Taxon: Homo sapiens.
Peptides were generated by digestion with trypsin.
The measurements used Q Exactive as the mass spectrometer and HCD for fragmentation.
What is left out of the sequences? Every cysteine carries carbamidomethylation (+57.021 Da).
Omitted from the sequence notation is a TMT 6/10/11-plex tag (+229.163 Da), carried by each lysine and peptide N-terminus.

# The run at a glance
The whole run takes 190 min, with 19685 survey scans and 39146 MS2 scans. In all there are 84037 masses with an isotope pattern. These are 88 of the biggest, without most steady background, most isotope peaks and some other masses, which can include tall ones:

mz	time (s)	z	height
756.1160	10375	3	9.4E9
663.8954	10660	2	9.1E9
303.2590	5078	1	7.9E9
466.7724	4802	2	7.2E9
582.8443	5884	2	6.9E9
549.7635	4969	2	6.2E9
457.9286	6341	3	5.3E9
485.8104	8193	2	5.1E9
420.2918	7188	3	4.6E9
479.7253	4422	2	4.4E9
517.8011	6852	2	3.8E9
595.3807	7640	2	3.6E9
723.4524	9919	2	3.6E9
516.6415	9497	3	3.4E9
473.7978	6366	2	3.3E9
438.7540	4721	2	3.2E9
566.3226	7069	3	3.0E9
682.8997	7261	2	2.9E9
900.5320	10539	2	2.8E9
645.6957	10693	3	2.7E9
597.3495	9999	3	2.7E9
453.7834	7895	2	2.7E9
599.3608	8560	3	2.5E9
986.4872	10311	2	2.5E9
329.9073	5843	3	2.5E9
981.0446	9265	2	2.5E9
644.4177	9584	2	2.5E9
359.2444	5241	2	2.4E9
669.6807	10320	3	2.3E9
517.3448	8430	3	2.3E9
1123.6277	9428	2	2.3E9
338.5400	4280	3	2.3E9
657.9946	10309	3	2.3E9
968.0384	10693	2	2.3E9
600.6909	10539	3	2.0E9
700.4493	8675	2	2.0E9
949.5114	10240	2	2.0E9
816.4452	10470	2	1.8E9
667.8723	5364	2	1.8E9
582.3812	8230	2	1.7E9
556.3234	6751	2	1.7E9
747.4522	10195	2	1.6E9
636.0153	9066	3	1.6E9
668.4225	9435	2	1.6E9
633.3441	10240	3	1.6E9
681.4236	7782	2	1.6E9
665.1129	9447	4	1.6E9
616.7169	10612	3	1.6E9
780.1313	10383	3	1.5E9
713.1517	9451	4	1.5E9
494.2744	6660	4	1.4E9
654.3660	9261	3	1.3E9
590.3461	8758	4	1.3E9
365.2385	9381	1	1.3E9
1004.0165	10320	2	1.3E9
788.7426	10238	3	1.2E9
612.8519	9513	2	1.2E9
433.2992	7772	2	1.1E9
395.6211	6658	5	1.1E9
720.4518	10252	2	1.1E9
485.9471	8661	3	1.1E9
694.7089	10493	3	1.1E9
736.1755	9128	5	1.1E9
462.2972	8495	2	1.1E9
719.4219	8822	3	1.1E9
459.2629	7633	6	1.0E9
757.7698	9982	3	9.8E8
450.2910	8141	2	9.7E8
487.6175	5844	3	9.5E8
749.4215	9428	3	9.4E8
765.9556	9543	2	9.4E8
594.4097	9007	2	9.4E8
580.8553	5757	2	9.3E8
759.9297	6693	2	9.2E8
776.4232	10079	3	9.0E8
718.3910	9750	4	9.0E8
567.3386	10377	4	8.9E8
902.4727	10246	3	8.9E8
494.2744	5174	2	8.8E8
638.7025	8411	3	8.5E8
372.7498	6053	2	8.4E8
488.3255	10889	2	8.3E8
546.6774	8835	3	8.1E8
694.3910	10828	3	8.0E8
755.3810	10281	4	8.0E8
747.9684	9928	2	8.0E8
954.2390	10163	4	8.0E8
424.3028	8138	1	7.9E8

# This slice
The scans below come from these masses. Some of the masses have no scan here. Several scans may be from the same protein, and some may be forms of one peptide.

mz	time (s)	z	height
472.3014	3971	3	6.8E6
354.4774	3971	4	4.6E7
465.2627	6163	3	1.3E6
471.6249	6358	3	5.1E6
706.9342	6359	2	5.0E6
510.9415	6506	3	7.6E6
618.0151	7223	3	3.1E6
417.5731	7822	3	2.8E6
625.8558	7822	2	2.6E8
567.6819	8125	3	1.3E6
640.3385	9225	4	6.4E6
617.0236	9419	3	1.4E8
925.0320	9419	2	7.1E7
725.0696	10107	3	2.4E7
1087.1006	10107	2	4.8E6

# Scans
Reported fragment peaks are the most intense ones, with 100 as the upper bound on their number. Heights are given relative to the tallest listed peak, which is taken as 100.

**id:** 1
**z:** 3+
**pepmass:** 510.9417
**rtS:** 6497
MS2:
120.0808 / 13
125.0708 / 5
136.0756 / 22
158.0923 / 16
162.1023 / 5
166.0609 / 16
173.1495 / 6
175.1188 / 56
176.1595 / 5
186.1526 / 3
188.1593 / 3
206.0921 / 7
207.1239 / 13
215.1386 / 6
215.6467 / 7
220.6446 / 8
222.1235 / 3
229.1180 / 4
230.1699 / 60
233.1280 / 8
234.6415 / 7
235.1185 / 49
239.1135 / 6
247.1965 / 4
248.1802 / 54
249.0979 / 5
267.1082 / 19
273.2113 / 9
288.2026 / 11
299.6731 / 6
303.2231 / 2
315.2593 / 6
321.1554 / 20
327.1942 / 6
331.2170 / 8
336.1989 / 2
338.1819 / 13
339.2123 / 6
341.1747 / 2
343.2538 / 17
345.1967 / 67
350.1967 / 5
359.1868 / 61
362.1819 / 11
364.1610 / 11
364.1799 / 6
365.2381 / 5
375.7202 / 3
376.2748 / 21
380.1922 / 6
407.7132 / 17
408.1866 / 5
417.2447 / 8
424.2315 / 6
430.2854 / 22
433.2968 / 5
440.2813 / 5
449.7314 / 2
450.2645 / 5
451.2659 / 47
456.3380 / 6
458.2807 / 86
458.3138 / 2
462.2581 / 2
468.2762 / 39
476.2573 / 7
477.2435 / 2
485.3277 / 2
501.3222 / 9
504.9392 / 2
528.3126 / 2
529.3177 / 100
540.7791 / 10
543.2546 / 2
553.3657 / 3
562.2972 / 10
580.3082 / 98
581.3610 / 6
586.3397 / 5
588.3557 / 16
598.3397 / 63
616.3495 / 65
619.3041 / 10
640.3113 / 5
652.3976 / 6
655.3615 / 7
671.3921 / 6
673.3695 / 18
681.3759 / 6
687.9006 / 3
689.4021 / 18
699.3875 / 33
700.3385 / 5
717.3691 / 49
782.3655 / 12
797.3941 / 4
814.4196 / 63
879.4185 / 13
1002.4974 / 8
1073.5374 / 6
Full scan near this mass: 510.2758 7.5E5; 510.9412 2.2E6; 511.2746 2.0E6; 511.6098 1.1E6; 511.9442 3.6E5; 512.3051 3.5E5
Interpretation: DIASTPHELYR, very high
Peak labels:
- 136.0756: imm Y
- 158.0923: y1-NH3
- 175.1188: y1
- 207.1239: internal PH-CO
- 230.1699: cleaved tag
- 235.1185: internal PH
- 239.1135: internal HE-CO
- 249.0979: internal HE-H2O
- 267.1082: internal HE
- 321.1554: y2-NH3
- 338.1819: y2
- 345.1967: b1
- 359.1868: y5++
- 362.1819: internal HEL-H2O
- 364.1610: internal PHE
- 380.1922: internal HEL
- 407.7132: y6++
- 430.2854: a2
- 451.2659: y3
- 458.2807: b2
- 476.2573: b7++
- 477.2435: internal PHEL
- 501.3222: a3
- 504.9392: prec-H2O+++
- 529.3177: b3
- 540.7791: b8++
- 543.2546: internal HELY
- 562.2972: y4-H2O
- 580.3082: y4
- 588.3557: a4
- 598.3397: b4-H2O
- 616.3495: b4
- 640.3113: internal PHELY
- 699.3875: b5-H2O
- 700.3385: y5-NH3
- 717.3691: y5
- 797.3941: y6-NH3
- 814.4196: y6
- 1002.4974: y8
- 1073.5374: y9

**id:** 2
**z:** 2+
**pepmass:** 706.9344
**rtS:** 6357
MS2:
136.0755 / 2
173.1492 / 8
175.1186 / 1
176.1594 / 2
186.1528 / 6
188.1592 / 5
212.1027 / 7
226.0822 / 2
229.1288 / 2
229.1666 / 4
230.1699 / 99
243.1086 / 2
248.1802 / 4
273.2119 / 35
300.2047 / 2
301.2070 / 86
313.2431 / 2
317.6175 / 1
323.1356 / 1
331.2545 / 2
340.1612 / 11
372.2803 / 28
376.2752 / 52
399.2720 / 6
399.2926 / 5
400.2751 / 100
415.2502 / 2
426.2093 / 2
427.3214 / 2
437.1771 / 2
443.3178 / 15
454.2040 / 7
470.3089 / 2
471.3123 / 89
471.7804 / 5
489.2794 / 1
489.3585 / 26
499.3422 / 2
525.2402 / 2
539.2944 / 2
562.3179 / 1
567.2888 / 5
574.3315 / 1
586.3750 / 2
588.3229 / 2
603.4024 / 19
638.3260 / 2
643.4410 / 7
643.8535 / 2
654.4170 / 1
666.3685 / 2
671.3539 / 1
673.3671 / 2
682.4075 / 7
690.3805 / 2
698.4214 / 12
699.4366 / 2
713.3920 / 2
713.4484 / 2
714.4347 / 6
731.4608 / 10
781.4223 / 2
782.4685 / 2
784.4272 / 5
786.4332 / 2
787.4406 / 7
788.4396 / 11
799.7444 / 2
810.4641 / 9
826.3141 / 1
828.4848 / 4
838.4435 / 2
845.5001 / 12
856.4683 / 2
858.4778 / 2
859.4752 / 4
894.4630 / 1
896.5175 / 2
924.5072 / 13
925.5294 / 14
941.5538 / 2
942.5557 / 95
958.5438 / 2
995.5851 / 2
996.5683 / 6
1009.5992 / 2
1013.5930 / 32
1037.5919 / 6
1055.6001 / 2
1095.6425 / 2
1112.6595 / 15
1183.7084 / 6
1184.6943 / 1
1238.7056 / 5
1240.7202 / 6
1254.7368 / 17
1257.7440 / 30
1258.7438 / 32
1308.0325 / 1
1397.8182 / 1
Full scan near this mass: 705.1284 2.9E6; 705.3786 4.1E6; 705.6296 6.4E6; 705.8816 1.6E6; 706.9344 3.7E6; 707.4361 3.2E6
Interpretation: AVAPNQNLK, very high
Peak labels:
- 212.1027: internal PN
- 230.1699: cleaved tag
- 243.1086: internal NQ
- 273.2119: a1
- 301.2070: b1
- 340.1612: internal PNQ
- 372.2803: a2
- 376.2752: y1
- 400.2751: b2
- 443.3178: a3
- 454.2040: internal PNQN
- 471.3123: b3
- 471.7804: y6++
- 489.3585: y2
- 567.2888: internal PNQNL
- 586.3750: y3-NH3
- 603.4024: y3
- 654.4170: a5
- 682.4075: b5
- 698.4214: prec-NH3++
- 713.4484: y4-H2O
- 714.4347: y4-NH3
- 731.4608: y4
- 782.4685: a6
- 810.4641: b6
- 845.5001: y5
- 896.5175: a7
- 924.5072: b7
- 925.5294: y6-NH3
- 942.5557: y6
- 996.5683: y7-NH3
- 1009.5992: a8
- 1013.5930: y7
- 1037.5919: b8
- 1095.6425: y8-NH3
- 1112.6595: y8

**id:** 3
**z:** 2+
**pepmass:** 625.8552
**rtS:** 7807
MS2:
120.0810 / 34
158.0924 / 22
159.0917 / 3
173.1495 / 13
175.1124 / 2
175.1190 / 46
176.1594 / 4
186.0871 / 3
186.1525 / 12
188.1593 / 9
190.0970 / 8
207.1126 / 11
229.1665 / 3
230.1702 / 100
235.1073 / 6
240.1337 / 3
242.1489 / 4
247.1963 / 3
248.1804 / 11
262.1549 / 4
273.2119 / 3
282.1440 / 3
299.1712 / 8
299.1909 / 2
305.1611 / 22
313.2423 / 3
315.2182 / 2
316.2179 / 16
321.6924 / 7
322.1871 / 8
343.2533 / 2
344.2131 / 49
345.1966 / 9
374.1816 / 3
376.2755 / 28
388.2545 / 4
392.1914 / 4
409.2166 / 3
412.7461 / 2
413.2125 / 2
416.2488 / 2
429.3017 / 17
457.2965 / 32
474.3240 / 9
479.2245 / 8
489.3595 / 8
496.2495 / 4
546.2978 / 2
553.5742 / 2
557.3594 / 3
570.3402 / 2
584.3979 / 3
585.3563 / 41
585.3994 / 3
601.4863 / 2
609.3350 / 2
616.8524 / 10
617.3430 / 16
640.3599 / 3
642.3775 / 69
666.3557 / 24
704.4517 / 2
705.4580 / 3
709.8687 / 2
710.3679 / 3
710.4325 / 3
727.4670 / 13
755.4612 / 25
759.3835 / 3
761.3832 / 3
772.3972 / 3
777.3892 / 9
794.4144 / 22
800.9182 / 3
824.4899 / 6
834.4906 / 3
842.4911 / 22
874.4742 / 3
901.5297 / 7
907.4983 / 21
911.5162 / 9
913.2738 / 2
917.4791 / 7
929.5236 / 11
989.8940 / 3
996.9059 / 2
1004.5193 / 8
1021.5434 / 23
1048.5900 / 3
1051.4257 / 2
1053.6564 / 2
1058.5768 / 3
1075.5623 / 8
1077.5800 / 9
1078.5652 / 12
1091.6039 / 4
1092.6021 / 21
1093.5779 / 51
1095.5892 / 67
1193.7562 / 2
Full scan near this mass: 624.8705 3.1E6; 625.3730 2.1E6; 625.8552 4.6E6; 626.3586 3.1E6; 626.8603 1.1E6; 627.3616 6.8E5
Interpretation: NLQGISSFR, very high
Peak labels:
- 120.0810: imm F
- 158.0924: y1-NH3
- 175.1190: y1
- 186.0871: internal QG
- 207.1126: internal SF-CO
- 230.1702: cleaved tag
- 235.1073: internal SF
- 242.1489: internal LQ
- 299.1712: internal LQG
- 305.1611: y2-NH3
- 316.2179: a1
- 322.1871: y2
- 344.2131: b1
- 392.1914: y3-NH3
- 409.2166: y3
- 429.3017: a2
- 457.2965: b2
- 479.2245: y4-NH3
- 496.2495: y4
- 557.3594: a3
- 585.3563: b3
- 609.3350: y5
- 616.8524: prec-H2O++
- 617.3430: prec-NH3++
- 642.3775: b4
- 666.3557: y6
- 727.4670: a5
- 755.4612: b5
- 777.3892: y7-NH3
- 794.4144: y7
- 842.4911: b6
- 901.5297: a7
- 907.4983: y8
- 911.5162: b7-H2O
- 929.5236: b7
- 1058.5768: b8-H2O

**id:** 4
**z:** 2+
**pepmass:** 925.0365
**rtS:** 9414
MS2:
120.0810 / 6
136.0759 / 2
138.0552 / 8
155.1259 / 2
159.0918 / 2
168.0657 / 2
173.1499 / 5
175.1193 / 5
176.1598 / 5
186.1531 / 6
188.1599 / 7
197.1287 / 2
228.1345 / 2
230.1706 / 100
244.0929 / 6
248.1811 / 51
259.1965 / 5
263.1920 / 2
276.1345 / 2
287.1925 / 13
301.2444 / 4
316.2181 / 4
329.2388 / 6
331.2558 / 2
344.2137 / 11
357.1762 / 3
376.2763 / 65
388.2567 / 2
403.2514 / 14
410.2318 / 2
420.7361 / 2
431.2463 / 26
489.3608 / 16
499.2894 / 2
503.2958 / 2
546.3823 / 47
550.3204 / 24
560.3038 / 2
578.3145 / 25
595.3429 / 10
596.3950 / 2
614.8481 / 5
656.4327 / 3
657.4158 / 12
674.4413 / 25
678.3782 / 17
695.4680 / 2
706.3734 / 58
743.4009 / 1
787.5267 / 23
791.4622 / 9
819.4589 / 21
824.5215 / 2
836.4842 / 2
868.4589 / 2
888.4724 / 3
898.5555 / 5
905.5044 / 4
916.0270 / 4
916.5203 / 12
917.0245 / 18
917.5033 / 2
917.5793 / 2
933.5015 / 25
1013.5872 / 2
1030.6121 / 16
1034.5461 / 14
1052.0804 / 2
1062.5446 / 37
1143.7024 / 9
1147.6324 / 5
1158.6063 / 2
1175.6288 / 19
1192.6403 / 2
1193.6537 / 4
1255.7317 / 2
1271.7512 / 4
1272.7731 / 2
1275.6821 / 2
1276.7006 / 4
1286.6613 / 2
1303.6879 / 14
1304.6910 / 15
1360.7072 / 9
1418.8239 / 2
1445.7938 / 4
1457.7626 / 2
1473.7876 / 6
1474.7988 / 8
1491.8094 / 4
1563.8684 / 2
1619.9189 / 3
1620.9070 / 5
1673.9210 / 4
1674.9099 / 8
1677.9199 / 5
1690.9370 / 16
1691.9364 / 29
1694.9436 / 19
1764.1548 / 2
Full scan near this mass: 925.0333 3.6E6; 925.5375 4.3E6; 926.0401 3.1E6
Interpretation: GGSFQLNELQGLK, very high
Peak labels:
- 120.0810: imm F
- 228.1345: internal LN
- 230.1706: cleaved tag
- 244.0929: internal NE
- 259.1965: a1
- 276.1345: internal FQ
- 287.1925: b1
- 316.2181: a2
- 344.2137: b2
- 357.1762: internal LNE
- 376.2763: y1
- 403.2514: a3
- 431.2463: b3
- 489.3608: y2
- 546.3823: y3
- 550.3204: a4
- 560.3038: b4-H2O
- 578.3145: b4
- 656.4327: y4-H2O
- 657.4158: y4-NH3
- 674.4413: y4
- 678.3782: a5
- 706.3734: b5
- 787.5267: y5
- 791.4622: a6
- 819.4589: b6
- 898.5555: y6-H2O
- 905.5044: a7
- 916.0270: prec-H2O++
- 916.5203: prec-NH3++
- 917.0245: prec-NH3++ isotope
- 933.5015: b7
- 1013.5872: y7-NH3
- 1030.6121: y7
- 1034.5461: a8
- 1062.5446: b8
- 1143.7024: y8
- 1147.6324: a9
- 1158.6063: b9-NH3
- 1175.6288: b9
- 1271.7512: y9
- 1286.6613: b10-NH3
- 1303.6879: b10
- 1304.6910: b10 isotope
- 1360.7072: b11
- 1418.8239: y10
- 1445.7938: a12
- 1473.7876: b12
- 1474.7988: b12 isotope

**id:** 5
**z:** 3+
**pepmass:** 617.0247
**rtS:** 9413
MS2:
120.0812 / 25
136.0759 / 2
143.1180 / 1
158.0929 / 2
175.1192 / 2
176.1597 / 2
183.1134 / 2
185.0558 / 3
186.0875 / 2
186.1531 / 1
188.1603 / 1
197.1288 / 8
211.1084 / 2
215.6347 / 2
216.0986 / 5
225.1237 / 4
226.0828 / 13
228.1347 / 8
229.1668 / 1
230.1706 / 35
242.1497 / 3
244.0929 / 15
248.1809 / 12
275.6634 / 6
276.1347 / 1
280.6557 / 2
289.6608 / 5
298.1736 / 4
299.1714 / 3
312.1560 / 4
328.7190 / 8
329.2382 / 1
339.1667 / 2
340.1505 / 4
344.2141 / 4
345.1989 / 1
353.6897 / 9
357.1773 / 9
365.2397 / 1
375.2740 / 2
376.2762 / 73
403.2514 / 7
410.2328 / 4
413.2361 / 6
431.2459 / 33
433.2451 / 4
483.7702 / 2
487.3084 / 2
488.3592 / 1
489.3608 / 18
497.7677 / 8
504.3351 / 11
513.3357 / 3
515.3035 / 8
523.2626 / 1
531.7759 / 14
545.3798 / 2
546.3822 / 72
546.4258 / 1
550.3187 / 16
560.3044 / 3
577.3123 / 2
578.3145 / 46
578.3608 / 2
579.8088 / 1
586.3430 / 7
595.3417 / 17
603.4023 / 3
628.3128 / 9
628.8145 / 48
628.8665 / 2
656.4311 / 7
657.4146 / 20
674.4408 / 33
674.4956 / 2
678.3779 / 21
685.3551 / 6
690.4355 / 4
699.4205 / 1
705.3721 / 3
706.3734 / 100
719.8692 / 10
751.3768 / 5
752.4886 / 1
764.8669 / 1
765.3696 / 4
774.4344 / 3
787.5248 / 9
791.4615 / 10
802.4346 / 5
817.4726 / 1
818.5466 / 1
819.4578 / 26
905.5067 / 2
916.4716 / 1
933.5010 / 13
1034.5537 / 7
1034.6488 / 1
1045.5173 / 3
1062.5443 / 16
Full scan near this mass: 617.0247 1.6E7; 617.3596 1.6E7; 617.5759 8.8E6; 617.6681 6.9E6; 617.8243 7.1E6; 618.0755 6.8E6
Same neutral mass as scan 4, at another charge and at about the same time. The peaks in common include scan 4's b6, b7, b8, y1, y2, y3, y4 and y5.
Interpretation: GGSFQLNELQGLK, very high
Peak labels:
- 120.0812: imm F
- 158.0929: internal QG-CO
- 186.0875: internal QG
- 216.0986: internal NE-CO
- 226.0828: internal NE-H2O
- 228.1347: internal LN
- 230.1706: cleaved tag
- 242.1497: internal QL
- 244.0929: internal NE
- 276.1347: internal FQ
- 299.1714: internal LQG
- 339.1667: internal LNE-H2O
- 344.2141: b2
- 357.1773: internal LNE
- 376.2762: y1
- 403.2514: a3
- 413.2361: b3-H2O
- 431.2459: b3
- 489.3608: y2
- 546.3822: y3
- 550.3187: a4
- 560.3044: b4-H2O
- 578.3145: b4
- 656.4311: y4-H2O
- 657.4146: y4-NH3
- 674.4408: y4
- 678.3779: a5
- 706.3734: b5
- 787.5248: y5
- 791.4615: a6
- 802.4346: b6-NH3
- 819.4578: b6
- 905.5067: a7
- 916.4716: b7-NH3
- 933.5010: b7
- 1034.5537: a8
- 1045.5173: b8-NH3
- 1062.5443: b8

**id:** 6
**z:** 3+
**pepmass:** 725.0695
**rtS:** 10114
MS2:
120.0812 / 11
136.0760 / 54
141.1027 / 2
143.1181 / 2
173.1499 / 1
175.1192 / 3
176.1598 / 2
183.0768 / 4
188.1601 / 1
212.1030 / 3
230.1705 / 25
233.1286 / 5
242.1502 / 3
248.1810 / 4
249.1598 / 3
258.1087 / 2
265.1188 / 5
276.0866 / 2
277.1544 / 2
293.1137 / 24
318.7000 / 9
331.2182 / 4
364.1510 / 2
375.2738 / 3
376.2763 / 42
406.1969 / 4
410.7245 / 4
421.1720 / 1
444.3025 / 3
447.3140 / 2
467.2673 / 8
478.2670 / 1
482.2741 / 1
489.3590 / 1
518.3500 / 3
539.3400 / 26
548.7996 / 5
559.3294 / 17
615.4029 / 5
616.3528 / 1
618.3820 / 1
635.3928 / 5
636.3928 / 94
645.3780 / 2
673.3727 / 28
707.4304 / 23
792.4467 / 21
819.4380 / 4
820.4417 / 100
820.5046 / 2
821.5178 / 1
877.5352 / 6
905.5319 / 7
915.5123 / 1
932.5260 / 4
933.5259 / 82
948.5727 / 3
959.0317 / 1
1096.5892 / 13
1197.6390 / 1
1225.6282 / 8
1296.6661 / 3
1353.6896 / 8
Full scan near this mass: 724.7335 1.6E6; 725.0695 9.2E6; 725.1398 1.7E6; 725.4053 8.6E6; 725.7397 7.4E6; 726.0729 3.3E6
Interpretation: TLDGGFIYEAGLAPYK, very high
Peak labels:
- 120.0812: imm F
- 136.0760: imm Y
- 230.1705: cleaved tag
- 242.1502: internal AGL
- 249.1598: internal IY-CO
- 258.1087: internal EAG
- 265.1188: internal YE-CO
- 277.1544: internal IY
- 293.1137: internal YE
- 318.7000: y3++
- 331.2182: b1
- 364.1510: internal YEA
- 376.2763: y1
- 406.1969: internal IYE
- 421.1720: internal YEAG
- 444.3025: b2
- 539.3400: y2
- 559.3294: b3
- 616.3528: b4
- 618.3820: y3-H2O
- 636.3928: y3
- 645.3780: a5
- 673.3727: b5
- 707.4304: y4
- 792.4467: a6
- 820.4417: b6
- 877.5352: y6
- 905.5319: a7
- 915.5123: b7-H2O
- 933.5259: b7
- 948.5727: y7
- 1096.5892: b8
- 1197.6390: a9
- 1225.6282: b9
- 1296.6661: b10
- 1353.6896: b11

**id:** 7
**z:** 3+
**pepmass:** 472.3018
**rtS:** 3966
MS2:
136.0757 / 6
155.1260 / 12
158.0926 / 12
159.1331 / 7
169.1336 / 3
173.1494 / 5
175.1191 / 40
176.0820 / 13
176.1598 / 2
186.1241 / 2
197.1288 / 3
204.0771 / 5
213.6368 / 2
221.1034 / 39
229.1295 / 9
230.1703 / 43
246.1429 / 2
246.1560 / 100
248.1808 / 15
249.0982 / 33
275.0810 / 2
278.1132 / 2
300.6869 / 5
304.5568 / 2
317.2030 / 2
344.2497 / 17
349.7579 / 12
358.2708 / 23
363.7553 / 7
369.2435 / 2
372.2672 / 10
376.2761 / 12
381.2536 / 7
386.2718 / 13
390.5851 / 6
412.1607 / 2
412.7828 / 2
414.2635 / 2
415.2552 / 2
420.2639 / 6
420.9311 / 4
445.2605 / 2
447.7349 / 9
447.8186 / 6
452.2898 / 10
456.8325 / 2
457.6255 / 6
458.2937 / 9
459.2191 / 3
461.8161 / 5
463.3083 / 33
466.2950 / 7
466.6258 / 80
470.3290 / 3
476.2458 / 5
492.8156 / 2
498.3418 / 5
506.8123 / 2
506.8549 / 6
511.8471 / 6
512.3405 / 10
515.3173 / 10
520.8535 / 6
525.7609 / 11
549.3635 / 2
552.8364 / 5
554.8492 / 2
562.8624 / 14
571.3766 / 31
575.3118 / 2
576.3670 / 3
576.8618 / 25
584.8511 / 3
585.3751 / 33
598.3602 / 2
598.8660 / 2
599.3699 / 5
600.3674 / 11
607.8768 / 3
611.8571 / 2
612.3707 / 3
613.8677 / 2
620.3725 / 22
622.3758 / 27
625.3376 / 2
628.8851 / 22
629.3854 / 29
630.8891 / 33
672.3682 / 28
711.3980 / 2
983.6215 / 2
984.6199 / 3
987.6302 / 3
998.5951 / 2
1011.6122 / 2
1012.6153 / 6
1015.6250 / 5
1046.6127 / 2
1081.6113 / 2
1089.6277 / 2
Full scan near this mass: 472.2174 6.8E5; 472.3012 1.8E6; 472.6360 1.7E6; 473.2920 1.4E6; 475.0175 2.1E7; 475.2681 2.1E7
Interpretation: RKPVTEAR, very high
Peak labels:
- 158.0926: y1-NH3
- 169.1336: internal PV-CO
- 175.1191: y1
- 197.1288: internal PV
- 229.1295: y2-NH3
- 230.1703: cleaved tag
- 246.1560: y2
- 363.7553: b2-NH3++
- 372.2672: b2++
- 386.2718: b1
- 459.2191: y4-NH3
- 461.8161: b4-NH3++
- 466.2950: prec-H2O+++
- 466.6258: prec-NH3+++
- 470.3290: b4++
- 476.2458: y4
- 511.8471: b5-H2O++
- 512.3405: b5-NH3++
- 515.3173: y7++
- 520.8535: b5++
- 575.3118: y5
- 576.3670: b6-H2O++
- 576.8618: b6-NH3++
- 585.3751: b6++
- 672.3682: y6
- 1011.6122: y7-H2O

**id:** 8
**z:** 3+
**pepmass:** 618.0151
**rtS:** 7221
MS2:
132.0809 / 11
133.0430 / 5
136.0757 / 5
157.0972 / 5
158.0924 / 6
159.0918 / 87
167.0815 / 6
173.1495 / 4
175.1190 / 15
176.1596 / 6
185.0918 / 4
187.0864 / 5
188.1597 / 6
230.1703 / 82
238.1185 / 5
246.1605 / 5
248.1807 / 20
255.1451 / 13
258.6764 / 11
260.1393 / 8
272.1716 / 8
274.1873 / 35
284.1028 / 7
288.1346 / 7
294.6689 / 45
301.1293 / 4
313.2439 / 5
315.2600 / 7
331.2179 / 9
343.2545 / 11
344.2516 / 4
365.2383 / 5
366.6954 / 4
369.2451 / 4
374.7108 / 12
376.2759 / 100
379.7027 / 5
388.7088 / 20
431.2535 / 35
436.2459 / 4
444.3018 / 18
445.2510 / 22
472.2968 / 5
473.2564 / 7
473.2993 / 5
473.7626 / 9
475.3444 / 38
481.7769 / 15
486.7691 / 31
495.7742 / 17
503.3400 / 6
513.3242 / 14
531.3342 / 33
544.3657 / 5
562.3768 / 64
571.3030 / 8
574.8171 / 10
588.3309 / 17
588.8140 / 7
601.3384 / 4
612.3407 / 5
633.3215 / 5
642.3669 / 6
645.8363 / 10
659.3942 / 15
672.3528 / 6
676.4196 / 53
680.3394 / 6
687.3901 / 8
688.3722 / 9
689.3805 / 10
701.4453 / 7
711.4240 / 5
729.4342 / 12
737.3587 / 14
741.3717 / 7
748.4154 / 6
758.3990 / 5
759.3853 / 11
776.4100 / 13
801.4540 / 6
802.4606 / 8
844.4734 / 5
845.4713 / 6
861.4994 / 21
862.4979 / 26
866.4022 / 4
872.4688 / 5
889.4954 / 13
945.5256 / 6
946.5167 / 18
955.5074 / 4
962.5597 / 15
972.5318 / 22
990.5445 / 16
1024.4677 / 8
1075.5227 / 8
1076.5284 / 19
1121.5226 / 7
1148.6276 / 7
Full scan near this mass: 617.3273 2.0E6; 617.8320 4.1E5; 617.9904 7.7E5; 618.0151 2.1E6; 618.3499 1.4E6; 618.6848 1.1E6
Interpretation: RSDTSLTWNSVK, very high
Peak labels:
- 159.0918: imm W
- 230.1703: cleaved tag
- 260.1393: internal TW-CO
- 288.1346: internal TW
- 294.6689: b3++
- 301.1293: internal WN
- 376.2759: y1
- 379.7027: b5-H2O++
- 388.7088: b5++
- 436.2459: b6-H2O++
- 445.2510: b6++
- 473.2993: b2
- 473.7626: y6-NH3++
- 475.3444: y2
- 486.7691: b7-H2O++
- 495.7742: b7++
- 544.3657: y3-H2O
- 562.3768: y3
- 571.3030: b3-NH3
- 588.3309: b3
- 588.8140: b8++
- 612.3407: prec-NH3+++
- 645.8363: b9++
- 659.3942: y4-NH3
- 672.3528: b4-NH3
- 676.4196: y4
- 689.3805: b4
- 748.4154: a5
- 758.3990: b5-H2O
- 759.3853: b5-NH3
- 776.4100: b5
- 845.4713: y5-NH3
- 861.4994: a6
- 862.4979: y5
- 872.4688: b6-NH3
- 889.4954: b6
- 946.5167: y6-NH3
- 972.5318: b7-H2O
- 990.5445: b7

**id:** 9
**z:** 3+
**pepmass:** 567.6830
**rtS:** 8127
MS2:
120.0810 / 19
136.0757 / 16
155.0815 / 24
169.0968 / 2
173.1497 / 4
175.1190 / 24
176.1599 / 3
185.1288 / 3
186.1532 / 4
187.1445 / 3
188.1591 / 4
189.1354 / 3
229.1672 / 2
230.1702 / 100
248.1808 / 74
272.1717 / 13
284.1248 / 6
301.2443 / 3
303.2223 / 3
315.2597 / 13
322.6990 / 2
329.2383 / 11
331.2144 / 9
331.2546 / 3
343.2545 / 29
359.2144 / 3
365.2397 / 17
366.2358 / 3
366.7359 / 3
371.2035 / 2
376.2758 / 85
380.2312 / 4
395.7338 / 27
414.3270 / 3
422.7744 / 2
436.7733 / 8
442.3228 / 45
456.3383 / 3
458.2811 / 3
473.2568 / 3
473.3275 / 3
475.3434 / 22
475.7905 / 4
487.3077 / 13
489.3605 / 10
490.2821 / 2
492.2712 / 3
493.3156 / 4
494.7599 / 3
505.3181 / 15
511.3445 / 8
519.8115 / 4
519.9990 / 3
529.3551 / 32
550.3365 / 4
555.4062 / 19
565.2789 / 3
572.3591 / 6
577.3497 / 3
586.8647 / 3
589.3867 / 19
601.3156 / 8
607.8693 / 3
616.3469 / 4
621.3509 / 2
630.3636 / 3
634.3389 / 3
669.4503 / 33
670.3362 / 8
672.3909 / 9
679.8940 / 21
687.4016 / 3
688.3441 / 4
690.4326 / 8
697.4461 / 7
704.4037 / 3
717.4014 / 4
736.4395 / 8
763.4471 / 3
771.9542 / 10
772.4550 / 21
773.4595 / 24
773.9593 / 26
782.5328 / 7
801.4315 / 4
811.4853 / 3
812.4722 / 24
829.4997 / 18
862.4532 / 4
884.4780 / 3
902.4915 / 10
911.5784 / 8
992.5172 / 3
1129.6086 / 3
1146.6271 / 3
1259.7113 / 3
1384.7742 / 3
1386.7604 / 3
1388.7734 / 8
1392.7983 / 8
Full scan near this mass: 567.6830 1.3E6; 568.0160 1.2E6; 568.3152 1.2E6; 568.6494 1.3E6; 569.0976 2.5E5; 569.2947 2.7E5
Interpretation: LVINLEEREK, very high
Peak labels:
- 230.1702: cleaved tag
- 315.2597: a1
- 322.6990: y3-NH3++
- 331.2144: y3++
- 343.2545: b1
- 376.2758: y1
- 395.7338: y4++
- 414.3270: a2
- 442.3228: b2
- 487.3077: y2-H2O
- 505.3181: y2
- 555.4062: b3
- 621.3509: y8-H2O++
- 630.3636: y8++
- 669.4503: b4
- 679.8940: y9++
- 772.4550: y4-H2O
- 782.5328: b5
- 911.5784: b6
- 1129.6086: y7-NH3
- 1146.6271: y7
- 1259.7113: y8

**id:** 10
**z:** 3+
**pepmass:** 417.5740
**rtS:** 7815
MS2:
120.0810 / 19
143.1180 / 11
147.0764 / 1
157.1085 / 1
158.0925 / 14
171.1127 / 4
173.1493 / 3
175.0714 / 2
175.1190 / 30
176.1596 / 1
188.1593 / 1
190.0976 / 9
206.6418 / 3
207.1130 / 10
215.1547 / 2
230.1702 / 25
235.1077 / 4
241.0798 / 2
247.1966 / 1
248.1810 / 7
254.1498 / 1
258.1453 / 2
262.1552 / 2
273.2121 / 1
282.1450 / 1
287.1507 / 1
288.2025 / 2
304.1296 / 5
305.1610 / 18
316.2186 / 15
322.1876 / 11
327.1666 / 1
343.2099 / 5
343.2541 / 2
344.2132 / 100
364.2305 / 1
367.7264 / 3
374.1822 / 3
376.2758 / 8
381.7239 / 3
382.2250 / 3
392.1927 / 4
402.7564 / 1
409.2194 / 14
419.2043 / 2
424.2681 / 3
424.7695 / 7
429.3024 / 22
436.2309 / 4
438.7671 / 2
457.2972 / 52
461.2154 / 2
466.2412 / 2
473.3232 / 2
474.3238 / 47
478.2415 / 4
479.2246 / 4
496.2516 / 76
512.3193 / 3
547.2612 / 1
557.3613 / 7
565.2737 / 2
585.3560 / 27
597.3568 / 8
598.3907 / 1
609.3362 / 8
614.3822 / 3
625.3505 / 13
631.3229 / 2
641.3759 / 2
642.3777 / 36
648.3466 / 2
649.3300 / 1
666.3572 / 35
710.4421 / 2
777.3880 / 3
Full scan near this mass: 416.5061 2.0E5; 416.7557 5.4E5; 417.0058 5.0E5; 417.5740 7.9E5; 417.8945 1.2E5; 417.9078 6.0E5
The same neutral mass as scan 3, in a different charge state and at about the same time. The peaks in common include scan 3's b3, b4, y1, y2, y3, y4, y5 and y6.
Interpretation: NLQGISSFR, very high
Peak labels:
- 120.0810: imm F
- 143.1180: internal GI-CO
- 147.0764: internal SS-CO
- 157.1085: y1-H2O
- 158.0925: y1-NH3
- 171.1127: internal GI
- 175.0714: internal SS
- 175.1190: y1
- 207.1130: internal SF-CO
- 230.1702: cleaved tag
- 235.1077: internal SF
- 258.1453: internal GIS
- 305.1610: y2-NH3
- 316.2186: a1
- 322.1876: y2
- 344.2132: b1
- 392.1927: y3-NH3
- 409.2194: y3
- 429.3024: a2
- 457.2972: b2
- 478.2415: y4-H2O
- 479.2246: y4-NH3
- 496.2516: y4
- 557.3613: a3
- 585.3560: b3
- 609.3362: y5
- 614.3822: a4
- 625.3505: b4-NH3
- 642.3777: b4
- 648.3466: y6-H2O
- 649.3300: y6-NH3
- 666.3572: y6
- 777.3880: y7-NH3

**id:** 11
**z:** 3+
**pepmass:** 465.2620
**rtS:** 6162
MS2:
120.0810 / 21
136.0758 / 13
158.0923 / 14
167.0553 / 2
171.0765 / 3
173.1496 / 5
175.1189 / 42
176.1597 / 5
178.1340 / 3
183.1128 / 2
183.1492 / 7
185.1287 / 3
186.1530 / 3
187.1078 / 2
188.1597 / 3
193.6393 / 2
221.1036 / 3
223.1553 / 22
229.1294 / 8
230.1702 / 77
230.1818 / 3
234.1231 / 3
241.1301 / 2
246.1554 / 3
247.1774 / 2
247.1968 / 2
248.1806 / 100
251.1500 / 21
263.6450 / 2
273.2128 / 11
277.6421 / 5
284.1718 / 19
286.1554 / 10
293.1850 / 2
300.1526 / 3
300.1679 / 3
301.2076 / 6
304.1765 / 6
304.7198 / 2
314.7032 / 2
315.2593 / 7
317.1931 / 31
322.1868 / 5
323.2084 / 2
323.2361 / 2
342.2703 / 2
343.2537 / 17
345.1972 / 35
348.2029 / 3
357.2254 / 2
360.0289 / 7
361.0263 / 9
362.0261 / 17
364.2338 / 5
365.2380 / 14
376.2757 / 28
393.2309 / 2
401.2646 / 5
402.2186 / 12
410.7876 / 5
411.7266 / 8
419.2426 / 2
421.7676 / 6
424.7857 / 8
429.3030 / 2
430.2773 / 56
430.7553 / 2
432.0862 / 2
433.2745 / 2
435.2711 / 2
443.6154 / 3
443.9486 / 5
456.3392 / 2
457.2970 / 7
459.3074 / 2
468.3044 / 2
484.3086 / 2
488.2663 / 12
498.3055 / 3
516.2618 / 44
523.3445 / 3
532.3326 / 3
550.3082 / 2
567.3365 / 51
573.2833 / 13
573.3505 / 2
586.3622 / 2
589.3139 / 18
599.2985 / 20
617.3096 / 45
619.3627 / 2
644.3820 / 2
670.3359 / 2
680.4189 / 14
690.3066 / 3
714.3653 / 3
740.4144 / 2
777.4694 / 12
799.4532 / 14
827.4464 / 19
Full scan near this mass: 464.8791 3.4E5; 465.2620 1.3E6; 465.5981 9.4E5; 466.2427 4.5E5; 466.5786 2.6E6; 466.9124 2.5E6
Interpretation: N(+0.98)GNTPLHIAAR, very high
Peak labels:
- 158.0923: y1-NH3
- 175.1189: y1
- 185.1287: internal IA
- 223.1553: internal LH-CO
- 229.1294: y2-NH3
- 230.1702: cleaved tag
- 246.1554: y2
- 251.1500: internal LH
- 284.1718: y5++
- 300.1679: y3-NH3
- 317.1931: y3
- 322.1868: internal HIA
- 345.1972: b1
- 348.2029: internal PLH
- 364.2338: internal LHI
- 402.2186: b2
- 430.2773: y4
- 430.7553: y8-H2O++
- 435.2711: internal LHIA
- 488.2663: a3
- 516.2618: b3
- 550.3082: y5-NH3
- 567.3365: y5
- 589.3139: a4
- 599.2985: b4-H2O
- 617.3096: b4
- 680.4189: y6
- 714.3653: b5
- 777.4694: y7
- 799.4532: a6
- 827.4464: b6

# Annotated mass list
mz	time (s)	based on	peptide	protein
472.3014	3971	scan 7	RKPVTEAR	LTF
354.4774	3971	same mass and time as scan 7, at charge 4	RKPVTEAR	LTF
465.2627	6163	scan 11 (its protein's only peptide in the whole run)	N(+0.98)GNTPLHIAAR	ANKRD28 (rests on one peptide)
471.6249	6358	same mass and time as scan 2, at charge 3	AVAPNQNLK	COL6A2
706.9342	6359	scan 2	AVAPNQNLK	COL6A2
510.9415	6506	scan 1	DIASTPHELYR	COL6A2
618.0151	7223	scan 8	RSDTSLTWNSVK	LTF
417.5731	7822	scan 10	NLQGISSFR	COL6A2
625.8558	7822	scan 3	NLQGISSFR	COL6A2
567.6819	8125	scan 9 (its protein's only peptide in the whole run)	LVINLEEREK	PCGF6 (rests on one peptide)
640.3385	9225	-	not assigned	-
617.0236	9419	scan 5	GGSFQLNELQGLK	LTF
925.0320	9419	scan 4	GGSFQLNELQGLK	LTF
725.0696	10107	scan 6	TLDGGFIYEAGLAPYK	LTF
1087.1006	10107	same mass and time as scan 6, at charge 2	TLDGGFIYEAGLAPYK	LTF

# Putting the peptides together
- Scans 1, 2, 3 and 10: 3 peptides of Collagen alpha-2(VI) chain (COL6A2, P12110). These scans cover residues 121-129, 189-197 and 203-213 of its 1019 residues.
- Scans 4, 5, 6, 7 and 8: 4 peptides of Lactotransferrin (LTF, P02788). These scans cover residues 77-92, 120-132, 462-473 and 599-606 of its 710 residues.